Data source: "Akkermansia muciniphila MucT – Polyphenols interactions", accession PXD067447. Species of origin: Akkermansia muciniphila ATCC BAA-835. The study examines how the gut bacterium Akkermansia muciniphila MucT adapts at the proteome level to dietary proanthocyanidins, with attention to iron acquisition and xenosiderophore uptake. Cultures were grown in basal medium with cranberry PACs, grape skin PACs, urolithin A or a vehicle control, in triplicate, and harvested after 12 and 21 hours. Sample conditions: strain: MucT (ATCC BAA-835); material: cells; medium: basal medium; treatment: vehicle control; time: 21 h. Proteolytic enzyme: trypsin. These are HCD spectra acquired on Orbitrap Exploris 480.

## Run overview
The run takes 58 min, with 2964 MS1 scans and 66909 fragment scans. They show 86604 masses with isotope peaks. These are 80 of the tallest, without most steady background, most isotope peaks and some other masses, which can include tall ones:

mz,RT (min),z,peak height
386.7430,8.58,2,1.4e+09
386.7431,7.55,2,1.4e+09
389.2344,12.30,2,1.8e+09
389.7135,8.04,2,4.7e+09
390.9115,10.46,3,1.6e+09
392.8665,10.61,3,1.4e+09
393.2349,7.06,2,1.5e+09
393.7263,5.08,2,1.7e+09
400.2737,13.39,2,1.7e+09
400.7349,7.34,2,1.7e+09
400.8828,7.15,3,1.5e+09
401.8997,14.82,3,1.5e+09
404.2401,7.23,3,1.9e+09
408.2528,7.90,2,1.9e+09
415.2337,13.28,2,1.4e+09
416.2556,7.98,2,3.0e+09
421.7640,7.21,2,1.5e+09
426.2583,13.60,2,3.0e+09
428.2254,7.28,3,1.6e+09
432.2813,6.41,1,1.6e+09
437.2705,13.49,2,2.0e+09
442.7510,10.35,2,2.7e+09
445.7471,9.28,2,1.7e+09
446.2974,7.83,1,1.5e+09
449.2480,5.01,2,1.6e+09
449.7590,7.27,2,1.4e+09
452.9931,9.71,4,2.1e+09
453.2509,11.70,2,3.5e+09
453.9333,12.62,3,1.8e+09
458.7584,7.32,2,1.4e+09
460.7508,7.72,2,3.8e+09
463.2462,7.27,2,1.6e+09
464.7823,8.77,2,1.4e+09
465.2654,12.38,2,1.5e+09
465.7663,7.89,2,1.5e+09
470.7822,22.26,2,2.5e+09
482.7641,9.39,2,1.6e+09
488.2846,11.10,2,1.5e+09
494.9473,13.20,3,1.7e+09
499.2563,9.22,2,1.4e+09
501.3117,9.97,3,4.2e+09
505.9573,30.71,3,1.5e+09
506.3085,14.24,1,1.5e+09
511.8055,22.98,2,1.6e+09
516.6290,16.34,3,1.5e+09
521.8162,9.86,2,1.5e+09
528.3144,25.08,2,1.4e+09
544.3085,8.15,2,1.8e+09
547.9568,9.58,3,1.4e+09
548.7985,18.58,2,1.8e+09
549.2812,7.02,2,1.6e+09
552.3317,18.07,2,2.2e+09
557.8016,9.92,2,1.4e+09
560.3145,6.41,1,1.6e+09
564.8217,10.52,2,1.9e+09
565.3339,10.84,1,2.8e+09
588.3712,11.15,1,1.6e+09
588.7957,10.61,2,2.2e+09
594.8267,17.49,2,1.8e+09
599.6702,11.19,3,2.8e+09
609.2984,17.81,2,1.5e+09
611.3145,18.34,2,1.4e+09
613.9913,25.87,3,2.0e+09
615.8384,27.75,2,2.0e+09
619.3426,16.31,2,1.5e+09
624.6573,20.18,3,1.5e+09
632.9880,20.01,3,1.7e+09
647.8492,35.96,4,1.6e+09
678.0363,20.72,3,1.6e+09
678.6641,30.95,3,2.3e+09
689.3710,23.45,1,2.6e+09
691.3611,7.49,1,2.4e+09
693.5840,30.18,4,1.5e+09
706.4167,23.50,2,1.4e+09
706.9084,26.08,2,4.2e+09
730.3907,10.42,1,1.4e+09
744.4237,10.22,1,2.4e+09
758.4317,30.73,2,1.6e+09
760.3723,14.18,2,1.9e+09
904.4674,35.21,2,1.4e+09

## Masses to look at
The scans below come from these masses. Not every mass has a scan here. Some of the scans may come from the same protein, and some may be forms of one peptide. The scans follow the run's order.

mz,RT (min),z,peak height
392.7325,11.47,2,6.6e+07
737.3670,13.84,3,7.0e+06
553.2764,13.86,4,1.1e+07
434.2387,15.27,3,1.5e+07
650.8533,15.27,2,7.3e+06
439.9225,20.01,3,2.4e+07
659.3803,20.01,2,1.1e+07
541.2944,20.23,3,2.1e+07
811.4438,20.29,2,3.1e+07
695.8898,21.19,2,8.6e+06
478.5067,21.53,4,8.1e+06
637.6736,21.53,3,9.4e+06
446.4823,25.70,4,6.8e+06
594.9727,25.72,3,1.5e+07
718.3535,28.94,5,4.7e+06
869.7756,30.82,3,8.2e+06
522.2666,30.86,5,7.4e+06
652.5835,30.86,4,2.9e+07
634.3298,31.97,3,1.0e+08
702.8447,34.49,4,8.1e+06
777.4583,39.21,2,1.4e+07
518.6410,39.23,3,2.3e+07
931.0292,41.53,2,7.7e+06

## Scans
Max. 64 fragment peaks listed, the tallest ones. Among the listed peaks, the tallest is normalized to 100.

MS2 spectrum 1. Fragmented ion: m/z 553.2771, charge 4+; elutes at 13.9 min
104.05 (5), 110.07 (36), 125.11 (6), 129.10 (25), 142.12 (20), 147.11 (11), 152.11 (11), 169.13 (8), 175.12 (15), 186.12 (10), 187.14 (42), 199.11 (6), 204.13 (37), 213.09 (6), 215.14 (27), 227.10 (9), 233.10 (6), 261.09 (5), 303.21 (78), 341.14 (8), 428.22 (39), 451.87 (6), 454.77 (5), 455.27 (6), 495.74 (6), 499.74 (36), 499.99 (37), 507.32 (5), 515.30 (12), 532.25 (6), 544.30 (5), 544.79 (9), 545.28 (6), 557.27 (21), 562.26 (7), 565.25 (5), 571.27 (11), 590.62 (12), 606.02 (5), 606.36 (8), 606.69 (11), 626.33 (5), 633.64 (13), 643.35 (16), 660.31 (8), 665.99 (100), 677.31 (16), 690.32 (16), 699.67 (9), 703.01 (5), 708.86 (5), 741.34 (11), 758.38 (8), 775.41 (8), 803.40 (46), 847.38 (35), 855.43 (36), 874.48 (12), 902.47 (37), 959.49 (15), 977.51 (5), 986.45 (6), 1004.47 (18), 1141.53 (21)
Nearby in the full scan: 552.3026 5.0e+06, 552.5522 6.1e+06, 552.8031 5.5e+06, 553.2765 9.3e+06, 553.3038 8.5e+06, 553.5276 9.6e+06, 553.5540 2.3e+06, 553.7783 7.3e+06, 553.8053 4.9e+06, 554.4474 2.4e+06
Peptide: LTPELREEYSHPDQPDKR (prob. 0.99)
Assignments: 175.12 y1, 303.21 y2, 515.30 y4, 643.35 y5, 758.38 y6, 855.43 y7, 428.22 y7++, 590.62 y14+++, 633.64 y15+++, 665.99 y16+++, 499.74 y16++++, 699.67 y17+++, 215.14 b2, 626.33 y5-NH3, 677.31 y11-H2O++, 187.14 a2, 199.11 internal TP, 213.09 internal PD, 227.10 internal PE, 341.14 internal PDQ, 110.07 Imm-H, 499.99 y16++++ isotope

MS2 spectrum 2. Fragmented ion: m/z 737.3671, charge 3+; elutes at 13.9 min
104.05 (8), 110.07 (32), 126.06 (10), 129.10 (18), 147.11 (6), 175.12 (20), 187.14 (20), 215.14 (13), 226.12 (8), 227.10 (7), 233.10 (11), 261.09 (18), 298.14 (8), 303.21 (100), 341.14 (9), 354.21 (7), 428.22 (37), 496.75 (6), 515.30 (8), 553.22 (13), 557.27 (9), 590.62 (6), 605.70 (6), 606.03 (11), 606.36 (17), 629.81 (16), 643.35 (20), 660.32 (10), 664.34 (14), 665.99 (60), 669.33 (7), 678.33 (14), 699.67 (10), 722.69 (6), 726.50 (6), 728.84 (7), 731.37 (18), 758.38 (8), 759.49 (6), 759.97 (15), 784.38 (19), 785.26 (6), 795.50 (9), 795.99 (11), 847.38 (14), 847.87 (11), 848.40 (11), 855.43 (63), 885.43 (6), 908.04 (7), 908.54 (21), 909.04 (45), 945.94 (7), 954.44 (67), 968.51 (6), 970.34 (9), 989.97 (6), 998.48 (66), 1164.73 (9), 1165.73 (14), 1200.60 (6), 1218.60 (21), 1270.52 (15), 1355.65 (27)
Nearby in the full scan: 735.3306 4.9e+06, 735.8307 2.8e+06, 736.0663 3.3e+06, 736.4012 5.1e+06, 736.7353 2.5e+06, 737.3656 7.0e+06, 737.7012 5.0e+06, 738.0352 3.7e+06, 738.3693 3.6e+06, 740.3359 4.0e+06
The same neutral mass as scan 1, in a different charge state and at about the same time. Recurring here: that scan's y2, y4, y5, y6, y7, y7++, y16+++ and y17+++.
Peptide: LTPELREEYSHPDQPDKR (prob. 0.99)
Assignments: 175.12 y1, 303.21 y2, 515.30 y4, 643.35 y5, 758.38 y6, 855.43 y7, 428.22 y7++, 496.75 y8++, 885.43 y14++, 998.48 y16++, 665.99 y16+++, 699.67 y17+++, 215.14 b2, 968.51 b8, 1218.60 b10, 1355.65 b11, 678.33 b11++, 784.38 b13++, 848.40 b14++, 954.44 b16++, 989.97 y16-NH3++, 1200.60 b10-H2O, 669.33 b11-H2O++, 945.94 b16-NH3++, 187.14 a2, 731.37 precursor-H2O+++, 226.12 internal QP, 227.10 internal PE, 341.14 internal PDQ, 553.22 internal PDQPD, 110.07 Imm-H

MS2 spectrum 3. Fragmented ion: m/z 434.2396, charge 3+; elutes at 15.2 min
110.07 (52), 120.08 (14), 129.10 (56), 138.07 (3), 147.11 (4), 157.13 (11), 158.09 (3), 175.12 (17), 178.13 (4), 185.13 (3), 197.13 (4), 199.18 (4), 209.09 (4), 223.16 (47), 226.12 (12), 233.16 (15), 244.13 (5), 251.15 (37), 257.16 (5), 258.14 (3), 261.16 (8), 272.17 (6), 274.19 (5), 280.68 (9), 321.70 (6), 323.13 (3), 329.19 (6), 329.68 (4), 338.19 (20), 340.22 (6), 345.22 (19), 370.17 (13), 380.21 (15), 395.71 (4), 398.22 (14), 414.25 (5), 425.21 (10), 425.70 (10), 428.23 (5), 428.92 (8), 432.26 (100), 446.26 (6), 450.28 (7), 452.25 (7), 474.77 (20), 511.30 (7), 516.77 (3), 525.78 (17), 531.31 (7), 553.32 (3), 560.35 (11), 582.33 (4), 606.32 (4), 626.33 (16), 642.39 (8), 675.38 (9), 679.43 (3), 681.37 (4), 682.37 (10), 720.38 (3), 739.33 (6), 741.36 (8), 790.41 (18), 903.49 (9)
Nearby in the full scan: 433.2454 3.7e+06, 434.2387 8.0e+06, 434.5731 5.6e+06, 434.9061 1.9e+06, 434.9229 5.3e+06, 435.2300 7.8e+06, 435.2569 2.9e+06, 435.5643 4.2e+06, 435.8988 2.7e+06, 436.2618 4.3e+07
Peptide: HIFLDDKSAVR (prob. 0.99)
Assignments: 175.12 y1, 274.19 y2, 345.22 y3, 432.26 y4, 560.35 y5, 280.68 y5++, 675.38 y6, 338.19 y6++, 790.41 y7, 395.71 y7++, 903.49 y8, 452.25 y8++, 525.78 y9++, 582.33 y10++, 251.15 b2, 398.22 b3, 511.30 b4, 626.33 b5, 741.36 b6, 158.09 y1-NH3, 257.16 y2-NH3, 414.25 y4-H2O, 272.17 y5-NH3++, 329.19 y6-H2O++, 329.68 y6-NH3++, 516.77 y9-H2O++, 380.21 b3-H2O, 223.16 a2, 428.23 precursor-H2O+++, 233.16 internal IF-CO, 244.13 internal DK, 261.16 internal IF, 110.07 Imm-H, 120.08 Imm-F

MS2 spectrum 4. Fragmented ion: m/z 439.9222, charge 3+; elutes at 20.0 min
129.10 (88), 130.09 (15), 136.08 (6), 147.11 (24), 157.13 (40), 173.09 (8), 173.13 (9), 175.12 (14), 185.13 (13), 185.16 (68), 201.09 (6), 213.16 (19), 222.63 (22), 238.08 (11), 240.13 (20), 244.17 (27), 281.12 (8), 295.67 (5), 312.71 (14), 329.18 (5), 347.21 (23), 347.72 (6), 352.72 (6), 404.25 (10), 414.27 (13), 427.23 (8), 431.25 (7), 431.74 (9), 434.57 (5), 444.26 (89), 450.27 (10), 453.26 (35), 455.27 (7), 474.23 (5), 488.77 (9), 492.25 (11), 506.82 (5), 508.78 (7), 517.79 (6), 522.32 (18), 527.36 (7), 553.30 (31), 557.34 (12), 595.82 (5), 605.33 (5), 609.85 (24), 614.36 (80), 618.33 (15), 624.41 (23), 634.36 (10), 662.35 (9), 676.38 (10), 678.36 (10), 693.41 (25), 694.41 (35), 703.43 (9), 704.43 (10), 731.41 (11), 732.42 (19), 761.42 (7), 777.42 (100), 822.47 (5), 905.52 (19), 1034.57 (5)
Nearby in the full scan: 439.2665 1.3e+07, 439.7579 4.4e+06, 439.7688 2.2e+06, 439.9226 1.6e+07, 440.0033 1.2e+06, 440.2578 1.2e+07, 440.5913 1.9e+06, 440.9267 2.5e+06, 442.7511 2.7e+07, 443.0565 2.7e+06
Peptide: VLAEKYGLPTAR (prob. 0.99)
Assignments: 175.12 y1, 444.26 y4, 222.63 y4++, 557.34 y5, 614.36 y6, 777.42 y7, 905.52 y8, 453.26 y8++, 1034.57 y9, 517.79 y9++, 553.30 y10++, 609.85 y11++, 213.16 b2, 761.42 b7, 427.23 y4-NH3, 508.78 y9-H2O++, 185.16 a2, 173.09 internal TA, 201.09 internal AE, 329.18 internal AEK, 492.25 internal AEKY, 136.08 Imm-Y

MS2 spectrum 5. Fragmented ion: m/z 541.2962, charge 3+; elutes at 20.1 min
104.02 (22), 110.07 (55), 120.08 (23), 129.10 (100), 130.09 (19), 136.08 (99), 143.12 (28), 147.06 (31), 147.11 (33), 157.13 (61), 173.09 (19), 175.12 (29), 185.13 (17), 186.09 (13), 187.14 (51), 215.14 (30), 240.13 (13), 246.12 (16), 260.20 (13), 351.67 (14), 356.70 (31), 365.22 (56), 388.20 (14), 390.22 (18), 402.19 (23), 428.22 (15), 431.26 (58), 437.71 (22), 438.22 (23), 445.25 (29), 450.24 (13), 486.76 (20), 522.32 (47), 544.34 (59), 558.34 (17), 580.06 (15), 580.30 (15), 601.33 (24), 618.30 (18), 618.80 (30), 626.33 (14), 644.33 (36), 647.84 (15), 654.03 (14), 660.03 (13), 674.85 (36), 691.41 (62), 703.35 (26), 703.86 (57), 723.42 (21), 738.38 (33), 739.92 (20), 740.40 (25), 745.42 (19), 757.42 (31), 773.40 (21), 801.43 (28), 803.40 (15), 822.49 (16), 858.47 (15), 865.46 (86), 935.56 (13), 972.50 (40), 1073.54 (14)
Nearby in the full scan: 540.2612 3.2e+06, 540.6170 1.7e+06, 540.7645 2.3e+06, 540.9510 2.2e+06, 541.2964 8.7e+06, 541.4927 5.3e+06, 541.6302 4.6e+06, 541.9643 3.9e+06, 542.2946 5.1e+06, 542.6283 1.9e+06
Peptide: KKDSQGIC(pam)FIGQVK (prob. 0.90)
Assignments: 147.11 y1, 431.26 y4, 544.34 y5, 691.41 y6, 865.46 y7, 129.10 b2++, 644.33 b6, 757.42 b7, 738.38 b13++, 130.09 y1-NH3, 626.33 b6-H2O, 120.08 Imm-F

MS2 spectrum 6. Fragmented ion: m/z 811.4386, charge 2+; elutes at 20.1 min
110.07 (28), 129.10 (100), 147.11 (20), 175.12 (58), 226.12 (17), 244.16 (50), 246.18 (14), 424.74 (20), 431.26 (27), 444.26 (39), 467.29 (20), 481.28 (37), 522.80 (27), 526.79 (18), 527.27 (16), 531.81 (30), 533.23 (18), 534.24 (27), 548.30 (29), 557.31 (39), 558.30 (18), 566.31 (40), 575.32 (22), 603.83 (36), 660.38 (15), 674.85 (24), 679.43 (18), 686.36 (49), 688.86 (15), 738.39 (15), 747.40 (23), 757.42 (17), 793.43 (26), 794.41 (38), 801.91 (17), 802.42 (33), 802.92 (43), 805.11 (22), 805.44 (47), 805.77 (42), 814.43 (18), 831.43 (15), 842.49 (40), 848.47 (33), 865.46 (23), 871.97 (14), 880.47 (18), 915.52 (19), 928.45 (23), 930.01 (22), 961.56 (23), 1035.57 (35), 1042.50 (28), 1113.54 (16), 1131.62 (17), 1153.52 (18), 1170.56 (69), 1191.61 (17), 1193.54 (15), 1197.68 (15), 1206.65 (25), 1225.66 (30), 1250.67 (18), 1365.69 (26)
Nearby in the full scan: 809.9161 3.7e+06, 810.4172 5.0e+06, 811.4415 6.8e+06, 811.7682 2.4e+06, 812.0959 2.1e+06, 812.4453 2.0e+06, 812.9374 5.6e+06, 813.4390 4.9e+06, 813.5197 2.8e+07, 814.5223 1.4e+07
Same neutral mass as scan 5, at another charge and at about the same time. Shared peaks include scan 5's b7, b13++, y1, y4 and y7.
Peptide: KKDSQGIC(pam)FIGQVK (prob. 0.70)
Assignments: 147.11 y1, 246.18 y2, 431.26 y4, 865.46 y7, 1035.57 y9, 1250.67 y11, 1365.69 y12, 747.40 y13++, 757.42 b7, 1191.61 b10, 688.86 b12++, 738.39 b13++, 129.10 y1-H2O, 802.92 precursor-NH3++

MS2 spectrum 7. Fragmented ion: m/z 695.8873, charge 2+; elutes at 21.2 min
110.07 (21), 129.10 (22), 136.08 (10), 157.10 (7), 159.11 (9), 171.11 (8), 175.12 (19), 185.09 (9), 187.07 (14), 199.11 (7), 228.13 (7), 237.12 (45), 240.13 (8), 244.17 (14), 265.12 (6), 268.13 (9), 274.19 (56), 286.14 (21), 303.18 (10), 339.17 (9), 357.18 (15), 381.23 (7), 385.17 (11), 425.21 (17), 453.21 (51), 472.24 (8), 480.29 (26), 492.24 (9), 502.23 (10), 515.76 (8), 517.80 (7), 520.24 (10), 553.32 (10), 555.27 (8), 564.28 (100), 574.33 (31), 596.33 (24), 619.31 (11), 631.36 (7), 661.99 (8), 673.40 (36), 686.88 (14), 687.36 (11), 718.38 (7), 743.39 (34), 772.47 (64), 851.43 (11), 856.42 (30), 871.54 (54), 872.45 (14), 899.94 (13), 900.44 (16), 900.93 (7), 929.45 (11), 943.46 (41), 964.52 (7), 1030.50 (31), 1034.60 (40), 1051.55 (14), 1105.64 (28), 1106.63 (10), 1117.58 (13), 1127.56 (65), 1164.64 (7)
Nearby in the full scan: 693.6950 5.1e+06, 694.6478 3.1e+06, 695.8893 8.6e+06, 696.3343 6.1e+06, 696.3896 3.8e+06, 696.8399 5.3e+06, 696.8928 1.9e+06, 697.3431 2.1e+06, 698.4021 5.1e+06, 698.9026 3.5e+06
Peptide: EGVAYVVVGKDVR (prob. 0.99)
Assignments: 175.12 y1, 274.19 y2, 574.33 y5, 673.40 y6, 772.47 y7, 871.54 y8, 1034.60 y9, 517.80 y9++, 1105.64 y10, 553.32 y10++, 631.36 y12++, 187.07 b2, 286.14 b3, 357.18 b4, 520.24 b5, 619.31 b6, 718.38 b7, 1117.58 b11, 268.13 b3-H2O, 339.17 b4-H2O, 502.23 b5-H2O, 492.24 a5, 686.88 precursor-H2O++, 228.13 internal GVA, 136.08 Imm-Y

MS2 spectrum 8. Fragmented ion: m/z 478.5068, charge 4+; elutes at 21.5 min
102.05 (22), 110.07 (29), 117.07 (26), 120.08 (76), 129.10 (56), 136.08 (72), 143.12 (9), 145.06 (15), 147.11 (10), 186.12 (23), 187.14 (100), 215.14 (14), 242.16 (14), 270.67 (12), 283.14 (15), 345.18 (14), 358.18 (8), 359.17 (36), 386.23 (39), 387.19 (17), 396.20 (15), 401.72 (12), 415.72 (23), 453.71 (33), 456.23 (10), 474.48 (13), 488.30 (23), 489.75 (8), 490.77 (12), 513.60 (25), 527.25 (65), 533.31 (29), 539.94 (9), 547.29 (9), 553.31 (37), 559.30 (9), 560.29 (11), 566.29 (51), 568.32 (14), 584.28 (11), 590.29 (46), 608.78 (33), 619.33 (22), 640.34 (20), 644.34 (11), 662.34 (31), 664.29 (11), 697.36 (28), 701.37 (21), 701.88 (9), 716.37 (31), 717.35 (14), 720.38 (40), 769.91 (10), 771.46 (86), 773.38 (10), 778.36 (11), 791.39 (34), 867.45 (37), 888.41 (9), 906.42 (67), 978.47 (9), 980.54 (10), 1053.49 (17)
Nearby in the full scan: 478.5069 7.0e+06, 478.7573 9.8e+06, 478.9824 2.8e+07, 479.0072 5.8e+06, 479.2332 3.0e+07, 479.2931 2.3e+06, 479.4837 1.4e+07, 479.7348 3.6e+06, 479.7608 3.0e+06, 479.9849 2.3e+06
Peptide: TLGTHNGLHLFTMGQRK (prob. 0.99)
Assignments: 147.11 y1, 488.30 y4, 619.33 y5, 720.38 y6, 867.45 y7, 980.54 y8, 490.77 y8++, 559.30 y9++, 644.34 y11++, 701.37 y12++, 769.91 y13++, 513.60 y13+++, 547.29 y14+++, 566.29 y15+++, 215.14 b2, 129.10 y1-H2O, 664.29 b7-NH3, 187.14 a2, 110.07 Imm-H, 120.08 Imm-F
Probably co-isolated: GSGRPLEYFDEETREK/4 at m/z 478.98, with 145.06 b2, 358.18 b4, 533.31 y4, 568.32 b6, 662.34 y5, 697.36 b7, 791.39 y6, 906.42 y7, 1053.49 y8

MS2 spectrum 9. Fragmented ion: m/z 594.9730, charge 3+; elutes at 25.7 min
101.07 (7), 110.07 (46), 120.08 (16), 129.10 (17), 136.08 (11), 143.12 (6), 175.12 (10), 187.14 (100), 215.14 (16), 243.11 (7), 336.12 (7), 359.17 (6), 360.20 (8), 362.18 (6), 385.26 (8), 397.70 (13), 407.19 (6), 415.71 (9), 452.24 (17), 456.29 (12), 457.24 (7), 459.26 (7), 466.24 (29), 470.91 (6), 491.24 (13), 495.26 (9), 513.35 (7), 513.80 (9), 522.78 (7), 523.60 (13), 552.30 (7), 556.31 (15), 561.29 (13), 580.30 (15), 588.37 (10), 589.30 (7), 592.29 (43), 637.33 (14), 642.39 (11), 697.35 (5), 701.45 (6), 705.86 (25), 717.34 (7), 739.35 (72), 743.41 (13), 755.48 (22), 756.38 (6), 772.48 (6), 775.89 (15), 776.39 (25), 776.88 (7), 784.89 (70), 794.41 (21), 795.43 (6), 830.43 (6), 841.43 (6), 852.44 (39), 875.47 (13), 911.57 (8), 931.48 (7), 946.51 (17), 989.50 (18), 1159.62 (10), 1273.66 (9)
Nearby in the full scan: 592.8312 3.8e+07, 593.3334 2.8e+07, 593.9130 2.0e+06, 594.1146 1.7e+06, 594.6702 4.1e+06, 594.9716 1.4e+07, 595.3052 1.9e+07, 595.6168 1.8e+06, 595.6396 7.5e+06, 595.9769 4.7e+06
Compared with scan 8, this peptide measures about 128.10 Da lighter. The peaks in common include scan 8's b2. Moved by the same mass, divided by the ion's charge: scan 8's y4 to 360.20 (y3 here), y6 to 592.29 (y5 here), y7 to 739.35 (y6 here), y8 to 852.44 (y7 here), y9++ to 495.26 (y8++ here).
Peptide: TLGTHNGLHLFTMGQR (prob. 0.99)
Assignments: 175.12 y1, 360.20 y3, 491.24 y4, 592.29 y5, 739.35 y6, 852.44 y7, 989.50 y8, 495.26 y8++, 1273.66 y11, 637.33 y11++, 705.86 y12++, 756.38 y13++, 784.89 y14++, 523.60 y14+++, 841.43 y15++, 561.29 y15+++, 215.14 b2, 794.41 b8, 931.48 b9, 466.24 b9++, 522.78 b10++, 775.89 y14-H2O++, 457.24 b9-H2O++, 187.14 a2, 589.30 precursor-NH3+++, 101.07 Imm-Q, 110.07 Imm-H, 120.08 Imm-F, 776.39 y14-H2O++ isotope

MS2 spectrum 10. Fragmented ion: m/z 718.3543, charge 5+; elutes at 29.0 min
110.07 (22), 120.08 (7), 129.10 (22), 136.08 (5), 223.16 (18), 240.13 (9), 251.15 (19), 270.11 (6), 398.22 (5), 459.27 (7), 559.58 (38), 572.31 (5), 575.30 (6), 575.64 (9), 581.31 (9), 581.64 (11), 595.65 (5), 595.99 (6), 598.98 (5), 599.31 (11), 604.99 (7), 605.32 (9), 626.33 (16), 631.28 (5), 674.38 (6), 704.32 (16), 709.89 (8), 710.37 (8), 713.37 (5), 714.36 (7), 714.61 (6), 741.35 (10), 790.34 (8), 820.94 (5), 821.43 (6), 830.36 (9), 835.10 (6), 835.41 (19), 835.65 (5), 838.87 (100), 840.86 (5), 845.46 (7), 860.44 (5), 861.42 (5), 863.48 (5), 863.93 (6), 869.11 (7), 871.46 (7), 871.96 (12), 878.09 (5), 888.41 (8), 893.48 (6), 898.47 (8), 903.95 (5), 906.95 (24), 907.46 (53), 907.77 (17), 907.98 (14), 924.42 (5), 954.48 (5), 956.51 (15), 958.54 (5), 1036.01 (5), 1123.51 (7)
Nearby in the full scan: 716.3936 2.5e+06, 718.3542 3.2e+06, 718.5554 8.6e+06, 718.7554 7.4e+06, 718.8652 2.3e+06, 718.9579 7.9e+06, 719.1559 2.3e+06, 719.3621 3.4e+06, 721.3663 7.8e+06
Against scan 3, this peptide measures about 2287.04 Da heavier. The peaks in common include scan 3's b2, b3, b5 and b6.
Peptide: HIFLDDKSAVRLMNTAVPGDFHEETSRDQMK (prob. 0.90)
Assignments: 1123.51 y9, 704.32 y11++, 790.34 y13++, 838.87 y14++, 559.58 y14+++, 888.41 y15++, 878.09 y23+++, 251.15 b2, 398.22 b3, 626.33 b5, 741.35 b6, 820.94 b14++, 871.46 b15++, 581.31 b15+++, 604.99 b16+++, 956.51 b17++, 129.10 y1-H2O, 830.36 y14-NH3++, 898.47 b16-NH3++, 223.16 a2, 270.11 internal PGD, 110.07 Imm-H, 120.08 Imm-F, 581.64 b15+++ isotope, 605.32 b16+++ isotope, 871.96 b15++ isotope

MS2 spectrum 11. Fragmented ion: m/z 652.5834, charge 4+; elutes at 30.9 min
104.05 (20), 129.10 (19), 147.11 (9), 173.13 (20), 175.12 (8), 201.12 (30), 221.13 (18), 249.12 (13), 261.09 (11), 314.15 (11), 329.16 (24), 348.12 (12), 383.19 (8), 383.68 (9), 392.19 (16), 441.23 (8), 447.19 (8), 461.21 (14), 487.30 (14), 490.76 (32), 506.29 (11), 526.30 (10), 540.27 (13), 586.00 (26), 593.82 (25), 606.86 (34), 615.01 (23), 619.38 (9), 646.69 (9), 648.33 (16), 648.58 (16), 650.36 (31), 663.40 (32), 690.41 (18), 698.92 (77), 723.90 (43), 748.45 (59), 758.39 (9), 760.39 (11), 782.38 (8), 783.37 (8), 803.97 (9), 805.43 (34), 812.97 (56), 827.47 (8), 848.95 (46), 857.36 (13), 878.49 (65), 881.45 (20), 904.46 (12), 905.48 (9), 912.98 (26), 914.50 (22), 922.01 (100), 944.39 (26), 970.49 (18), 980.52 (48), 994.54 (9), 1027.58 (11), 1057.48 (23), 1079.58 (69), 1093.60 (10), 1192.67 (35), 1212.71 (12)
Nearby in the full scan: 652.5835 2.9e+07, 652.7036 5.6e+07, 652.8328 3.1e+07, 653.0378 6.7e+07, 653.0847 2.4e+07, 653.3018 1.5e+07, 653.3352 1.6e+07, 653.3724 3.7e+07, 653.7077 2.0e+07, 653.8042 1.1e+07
Peptide: GRDPNKDQSYFLSLMRPDQIAR (prob. 0.90)
Assignments: 175.12 y1, 487.30 y4, 593.82 y10++, 650.36 y11++, 723.90 y12++, 805.43 y13++, 848.95 y14++, 912.98 y15++, 970.49 y16++, 760.39 y19+++, 329.16 b3, 783.37 b7, 392.19 b7++, 904.46 y15-NH3++, 383.19 b7-H2O++, 383.68 b7-NH3++, 648.33 precursor-NH3++++, 104.05 Imm-M, 648.58 precursor-NH3++++ isotope

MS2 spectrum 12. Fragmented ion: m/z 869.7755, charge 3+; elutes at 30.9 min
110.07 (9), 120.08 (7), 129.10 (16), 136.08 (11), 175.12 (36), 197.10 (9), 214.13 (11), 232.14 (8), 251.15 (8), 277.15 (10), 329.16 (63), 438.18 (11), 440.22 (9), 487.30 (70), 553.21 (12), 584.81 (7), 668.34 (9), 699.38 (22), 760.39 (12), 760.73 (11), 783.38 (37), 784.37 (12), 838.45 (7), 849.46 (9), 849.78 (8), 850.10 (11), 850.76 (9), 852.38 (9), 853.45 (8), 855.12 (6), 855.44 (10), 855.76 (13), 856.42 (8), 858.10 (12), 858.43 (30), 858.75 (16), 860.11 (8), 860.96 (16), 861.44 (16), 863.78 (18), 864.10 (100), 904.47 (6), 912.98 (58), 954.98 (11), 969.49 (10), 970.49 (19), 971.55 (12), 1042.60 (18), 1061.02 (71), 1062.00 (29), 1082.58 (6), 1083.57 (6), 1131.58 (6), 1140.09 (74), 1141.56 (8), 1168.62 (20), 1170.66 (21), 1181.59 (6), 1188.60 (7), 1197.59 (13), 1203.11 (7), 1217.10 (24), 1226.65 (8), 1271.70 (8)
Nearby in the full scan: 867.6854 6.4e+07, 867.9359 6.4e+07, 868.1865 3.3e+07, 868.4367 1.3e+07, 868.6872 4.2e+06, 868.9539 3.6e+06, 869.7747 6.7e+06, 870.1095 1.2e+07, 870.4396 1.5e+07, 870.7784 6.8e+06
Same neutral mass as scan 11, at another charge and at about the same time. Recurring here: scan 11's b3, b7, y1, y4, y15++, y16++ and y19+++.
Peptide: GRDPNKDQSYFLSLMRPDQIAR (prob. 0.90)
Assignments: 175.12 y1, 487.30 y4, 699.38 y6, 912.98 y15++, 970.49 y16++, 1140.09 y19++, 760.39 y19+++, 1197.59 y20++, 214.13 b2, 329.16 b3, 668.34 b6, 783.38 b7, 954.98 b16++, 1061.02 b18++, 1181.59 b20++, 1217.10 b21++, 838.45 y7-NH3, 969.49 y8-NH3, 1082.58 y9-NH3, 1168.62 y10-H2O, 584.81 y10-H2O++, 904.47 y15-NH3++, 1131.58 y19-NH3++, 1188.60 y20-H2O++, 197.10 b2-NH3, 863.78 precursor-H2O+++, 864.10 precursor-NH3+++, 120.08 Imm-F, 136.08 Imm-Y

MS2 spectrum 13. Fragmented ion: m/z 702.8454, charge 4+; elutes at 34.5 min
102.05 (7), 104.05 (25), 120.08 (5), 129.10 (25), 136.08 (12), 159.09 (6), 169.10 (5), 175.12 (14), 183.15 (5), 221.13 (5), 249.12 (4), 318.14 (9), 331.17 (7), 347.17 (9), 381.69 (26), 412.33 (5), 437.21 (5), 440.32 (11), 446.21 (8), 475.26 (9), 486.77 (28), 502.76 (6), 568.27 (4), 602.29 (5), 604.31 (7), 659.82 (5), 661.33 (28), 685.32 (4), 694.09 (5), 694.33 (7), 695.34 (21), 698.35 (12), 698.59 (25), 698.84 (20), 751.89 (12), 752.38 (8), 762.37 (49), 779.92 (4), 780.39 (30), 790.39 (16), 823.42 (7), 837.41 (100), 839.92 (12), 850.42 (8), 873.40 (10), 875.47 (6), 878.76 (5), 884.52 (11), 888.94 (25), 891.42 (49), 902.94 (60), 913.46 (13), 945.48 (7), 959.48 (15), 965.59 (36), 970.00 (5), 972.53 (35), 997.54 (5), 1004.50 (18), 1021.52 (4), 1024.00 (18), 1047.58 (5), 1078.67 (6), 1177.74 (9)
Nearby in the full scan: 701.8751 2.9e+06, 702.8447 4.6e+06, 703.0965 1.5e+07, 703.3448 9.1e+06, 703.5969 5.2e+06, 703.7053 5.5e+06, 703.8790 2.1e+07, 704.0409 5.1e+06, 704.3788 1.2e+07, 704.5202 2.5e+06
Peptide: YRLPERGEWMALGNMLETGEKGDR (prob. 0.99)
Assignments: 175.12 y1, 347.17 y3, 475.26 y4, 159.09 y4+++, 604.31 y5, 661.33 y6, 331.17 y6++, 762.37 y7, 381.69 y7++, 891.42 y8, 446.21 y8++, 1004.50 y9, 502.76 y9++, 568.27 y10++, 659.82 b10++, 695.34 b11++, 780.39 b13++, 837.41 b14++, 902.94 b15++, 602.29 b15+++, 959.48 b16++, 1024.00 b17++, 878.76 b23+++, 873.40 y8-H2O, 437.21 y8-H2O++, 698.35 precursor-H2O++++, 698.59 precursor-NH3++++, 102.05 Imm-E, 104.05 Imm-M, 136.08 Imm-Y, 698.84 precursor-NH3++++ isotope
Probably co-isolated: KVVIPPVLIVCPK/2 at m/z 702.96, with 440.32 b4, 965.59 y9, 1078.67 y10, 1177.74 y11

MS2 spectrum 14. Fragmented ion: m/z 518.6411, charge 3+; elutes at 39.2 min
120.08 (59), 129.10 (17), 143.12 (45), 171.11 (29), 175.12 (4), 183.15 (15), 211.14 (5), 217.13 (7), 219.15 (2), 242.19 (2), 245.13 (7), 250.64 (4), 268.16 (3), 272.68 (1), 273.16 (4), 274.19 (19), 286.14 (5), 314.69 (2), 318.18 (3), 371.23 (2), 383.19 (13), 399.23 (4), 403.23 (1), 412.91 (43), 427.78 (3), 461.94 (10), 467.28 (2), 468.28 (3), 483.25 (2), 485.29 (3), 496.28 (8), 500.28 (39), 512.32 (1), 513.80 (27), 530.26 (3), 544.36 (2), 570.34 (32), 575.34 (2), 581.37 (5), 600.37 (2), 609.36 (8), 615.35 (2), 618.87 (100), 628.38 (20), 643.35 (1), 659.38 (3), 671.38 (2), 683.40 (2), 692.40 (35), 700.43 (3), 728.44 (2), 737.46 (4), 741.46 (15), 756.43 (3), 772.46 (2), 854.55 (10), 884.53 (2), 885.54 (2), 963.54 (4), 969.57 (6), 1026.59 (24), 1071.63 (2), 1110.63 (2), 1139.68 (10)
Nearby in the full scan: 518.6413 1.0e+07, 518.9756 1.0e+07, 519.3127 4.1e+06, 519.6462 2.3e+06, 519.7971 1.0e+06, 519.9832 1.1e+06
Peptide: AVFPLGDLLKPEVR (prob. 0.99)
Assignments: 175.12 y1, 274.19 y2, 403.23 y3, 500.28 y4, 250.64 y4++, 628.38 y5, 314.69 y5++, 741.46 y6, 854.55 y7, 427.78 y7++, 969.57 y8, 485.29 y8++, 1026.59 y9, 513.80 y9++, 1139.68 y10, 570.34 y10++, 618.87 y11++, 412.91 y11+++, 692.40 y12++, 461.94 y12+++, 171.11 b2, 318.18 b3, 483.25 y4-NH3, 683.40 y12-H2O++, 143.12 a2, 183.15 internal PL-CO, 211.14 internal PL, 217.13 internal FP-CO, 242.19 internal LK, 245.13 internal FP, 268.16 internal PLG, 286.14 internal LGD, 383.19 internal PLGD, 399.23 internal LGDL, 468.28 internal LKPE, 496.28 internal PLGDL, 609.36 internal PLGDLL, 120.08 Imm-F

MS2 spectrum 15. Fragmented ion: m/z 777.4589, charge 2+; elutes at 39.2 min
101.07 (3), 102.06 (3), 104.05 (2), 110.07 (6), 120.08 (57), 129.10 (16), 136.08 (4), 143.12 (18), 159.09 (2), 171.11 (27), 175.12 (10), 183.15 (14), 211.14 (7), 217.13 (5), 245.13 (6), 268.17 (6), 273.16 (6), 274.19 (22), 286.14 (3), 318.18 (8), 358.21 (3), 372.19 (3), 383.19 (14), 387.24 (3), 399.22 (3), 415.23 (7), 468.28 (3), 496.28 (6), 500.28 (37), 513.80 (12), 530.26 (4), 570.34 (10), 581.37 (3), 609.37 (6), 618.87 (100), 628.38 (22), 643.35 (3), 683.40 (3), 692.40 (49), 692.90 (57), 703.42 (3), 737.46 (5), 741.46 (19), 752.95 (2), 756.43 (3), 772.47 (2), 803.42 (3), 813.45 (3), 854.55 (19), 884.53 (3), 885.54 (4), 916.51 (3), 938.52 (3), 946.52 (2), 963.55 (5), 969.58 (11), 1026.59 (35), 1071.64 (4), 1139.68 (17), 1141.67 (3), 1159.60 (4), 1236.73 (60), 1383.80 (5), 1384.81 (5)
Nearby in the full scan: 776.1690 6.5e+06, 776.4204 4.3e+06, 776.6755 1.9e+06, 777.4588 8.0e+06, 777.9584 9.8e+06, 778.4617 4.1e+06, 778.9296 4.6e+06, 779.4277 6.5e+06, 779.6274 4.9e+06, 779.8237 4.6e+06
Same neutral mass as scan 14, in a different charge state and at about the same time. Shared peaks include scan 14's y7, y8, y9, y9++, y10, y10++, y11++ and y12++.
Peptide: AVFPLGDLLKPEVR (prob. 0.99)
Assignments: 175.12 y1, 274.19 y2, 500.28 y4, 628.38 y5, 741.46 y6, 854.55 y7, 969.58 y8, 1026.59 y9, 513.80 y9++, 1139.68 y10, 570.34 y10++, 1236.73 y11, 618.87 y11++, 1383.80 y12, 692.40 y12++, 171.11 b2, 318.18 b3, 415.23 b4, 813.45 b8, 683.40 y12-H2O++, 143.12 a2, 387.24 a4, 183.15 internal PL-CO, 211.14 internal PL, 217.13 internal FP-CO, 245.13 internal FP, 268.17 internal PLG, 286.14 internal LGD, 358.21 internal FPL, 383.19 internal PLGD, 399.22 internal LGDL, 468.28 internal LKPE, 496.28 internal PLGDL, 609.37 internal PLGDLL, 102.06 Imm-E, 120.08 Imm-F, 692.90 y12++ isotope, 1384.81 y12 isotope

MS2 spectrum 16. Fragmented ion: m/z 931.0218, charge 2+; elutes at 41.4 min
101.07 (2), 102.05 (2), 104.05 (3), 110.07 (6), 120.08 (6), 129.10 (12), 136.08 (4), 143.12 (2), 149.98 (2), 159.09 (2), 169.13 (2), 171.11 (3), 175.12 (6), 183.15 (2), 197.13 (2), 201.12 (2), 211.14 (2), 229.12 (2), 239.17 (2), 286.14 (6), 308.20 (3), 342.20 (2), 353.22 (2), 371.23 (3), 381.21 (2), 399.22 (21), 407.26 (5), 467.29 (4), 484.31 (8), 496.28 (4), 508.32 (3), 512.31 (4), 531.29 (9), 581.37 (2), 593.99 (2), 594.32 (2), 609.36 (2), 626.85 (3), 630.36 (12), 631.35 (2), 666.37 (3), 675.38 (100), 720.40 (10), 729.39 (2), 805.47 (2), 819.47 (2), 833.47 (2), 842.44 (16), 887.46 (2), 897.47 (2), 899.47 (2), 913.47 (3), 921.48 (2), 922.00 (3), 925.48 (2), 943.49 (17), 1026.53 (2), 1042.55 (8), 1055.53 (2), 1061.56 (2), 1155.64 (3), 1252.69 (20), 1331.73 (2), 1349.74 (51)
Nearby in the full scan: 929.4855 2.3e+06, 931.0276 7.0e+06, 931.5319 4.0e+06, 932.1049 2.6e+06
Peptide: LGIDLPPLVTPDVPGTTR (prob. 0.98)
Assignments: 175.12 y1, 531.29 y5, 630.36 y6, 842.44 y8, 943.49 y9, 1042.55 y10, 1155.64 y11, 1252.69 y12, 626.85 y12++, 1349.74 y13, 675.38 y13++, 171.11 b2, 399.22 b4, 512.31 b5, 609.36 b6, 1331.73 y13-H2O, 666.37 y13-H2O++, 381.21 b4-H2O, 143.12 a2, 371.23 a4, 484.31 a5, 581.37 a6, 169.13 internal VP-CO, 183.15 internal LP-CO, 197.13 internal VP, 201.12 internal VT, 211.14 internal LP, 229.12 internal ID, 286.14 internal GID, 308.20 internal LPP, 342.20 internal IDL, 407.26 internal PPLV, 508.32 internal PPLVT

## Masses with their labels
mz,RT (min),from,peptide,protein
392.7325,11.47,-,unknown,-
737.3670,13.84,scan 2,LTPELREEYSHPDQPDKR,Sulfatase-modifying factor enzyme-like domain-containing protein (B2UMQ0)
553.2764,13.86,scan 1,LTPELREEYSHPDQPDKR,Sulfatase-modifying factor enzyme-like domain-containing protein (B2UMQ0)
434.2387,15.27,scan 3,HIFLDDKSAVR,Sulfatase-modifying factor enzyme-like domain-containing protein (B2UMQ0)
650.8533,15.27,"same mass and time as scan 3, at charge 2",HIFLDDKSAVR,Sulfatase-modifying factor enzyme-like domain-containing protein (B2UMQ0)
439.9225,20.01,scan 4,VLAEKYGLPTAR,mnmA
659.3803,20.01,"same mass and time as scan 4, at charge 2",VLAEKYGLPTAR,mnmA
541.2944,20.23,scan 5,KKDSQGIC(pam)FIGQVK,mnmA
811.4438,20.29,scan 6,KKDSQGIC(pam)FIGQVK (uncertain),"mnmA, if the peptide is right"
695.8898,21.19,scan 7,EGVAYVVVGKDVR,mnmA
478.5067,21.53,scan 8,TLGTHNGLHLFTMGQRK,mnmA
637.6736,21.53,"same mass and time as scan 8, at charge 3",TLGTHNGLHLFTMGQRK,mnmA
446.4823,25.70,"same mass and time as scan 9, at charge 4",TLGTHNGLHLFTMGQR,mnmA
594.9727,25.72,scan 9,TLGTHNGLHLFTMGQR,mnmA
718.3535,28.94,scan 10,HIFLDDKSAVRLMNTAVPGDFHEETSRDQMK,Sulfatase-modifying factor enzyme-like domain-containing protein (B2UMQ0)
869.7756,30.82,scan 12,GRDPNKDQSYFLSLMRPDQIAR,mnmA
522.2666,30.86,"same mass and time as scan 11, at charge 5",GRDPNKDQSYFLSLMRPDQIAR,mnmA
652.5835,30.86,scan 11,GRDPNKDQSYFLSLMRPDQIAR,mnmA
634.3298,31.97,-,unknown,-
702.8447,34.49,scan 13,YRLPERGEWMALGNMLETGEKGDR,Sulfatase-modifying factor enzyme-like domain-containing protein (B2UMQ0)
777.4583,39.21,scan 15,AVFPLGDLLKPEVR,mnmA
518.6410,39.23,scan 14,AVFPLGDLLKPEVR,mnmA
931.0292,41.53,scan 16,LGIDLPPLVTPDVPGTTR,Sulfatase-modifying factor enzyme-like domain-containing protein (B2UMQ0)

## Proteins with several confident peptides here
- Scans 1, 2, 3, 10, 13 and 16: 5 peptides of Sulfatase-modifying factor enzyme-like domain-containing protein (Amuc_1788, B2UMQ0). These scans cover residues 138-168, 170-187, 327-344 and 402-425 of its 507 residues.
- Scans 4, 5, 7, 8, 9, 11, 12, 14 and 15: 7 peptides of tRNA-specific 2-thiouridylase MnmA (mnmA, B2UPK4). These scans cover residues 140-201, 224-240 and 249-261 of its 357 residues. Scan 6 may belong here too.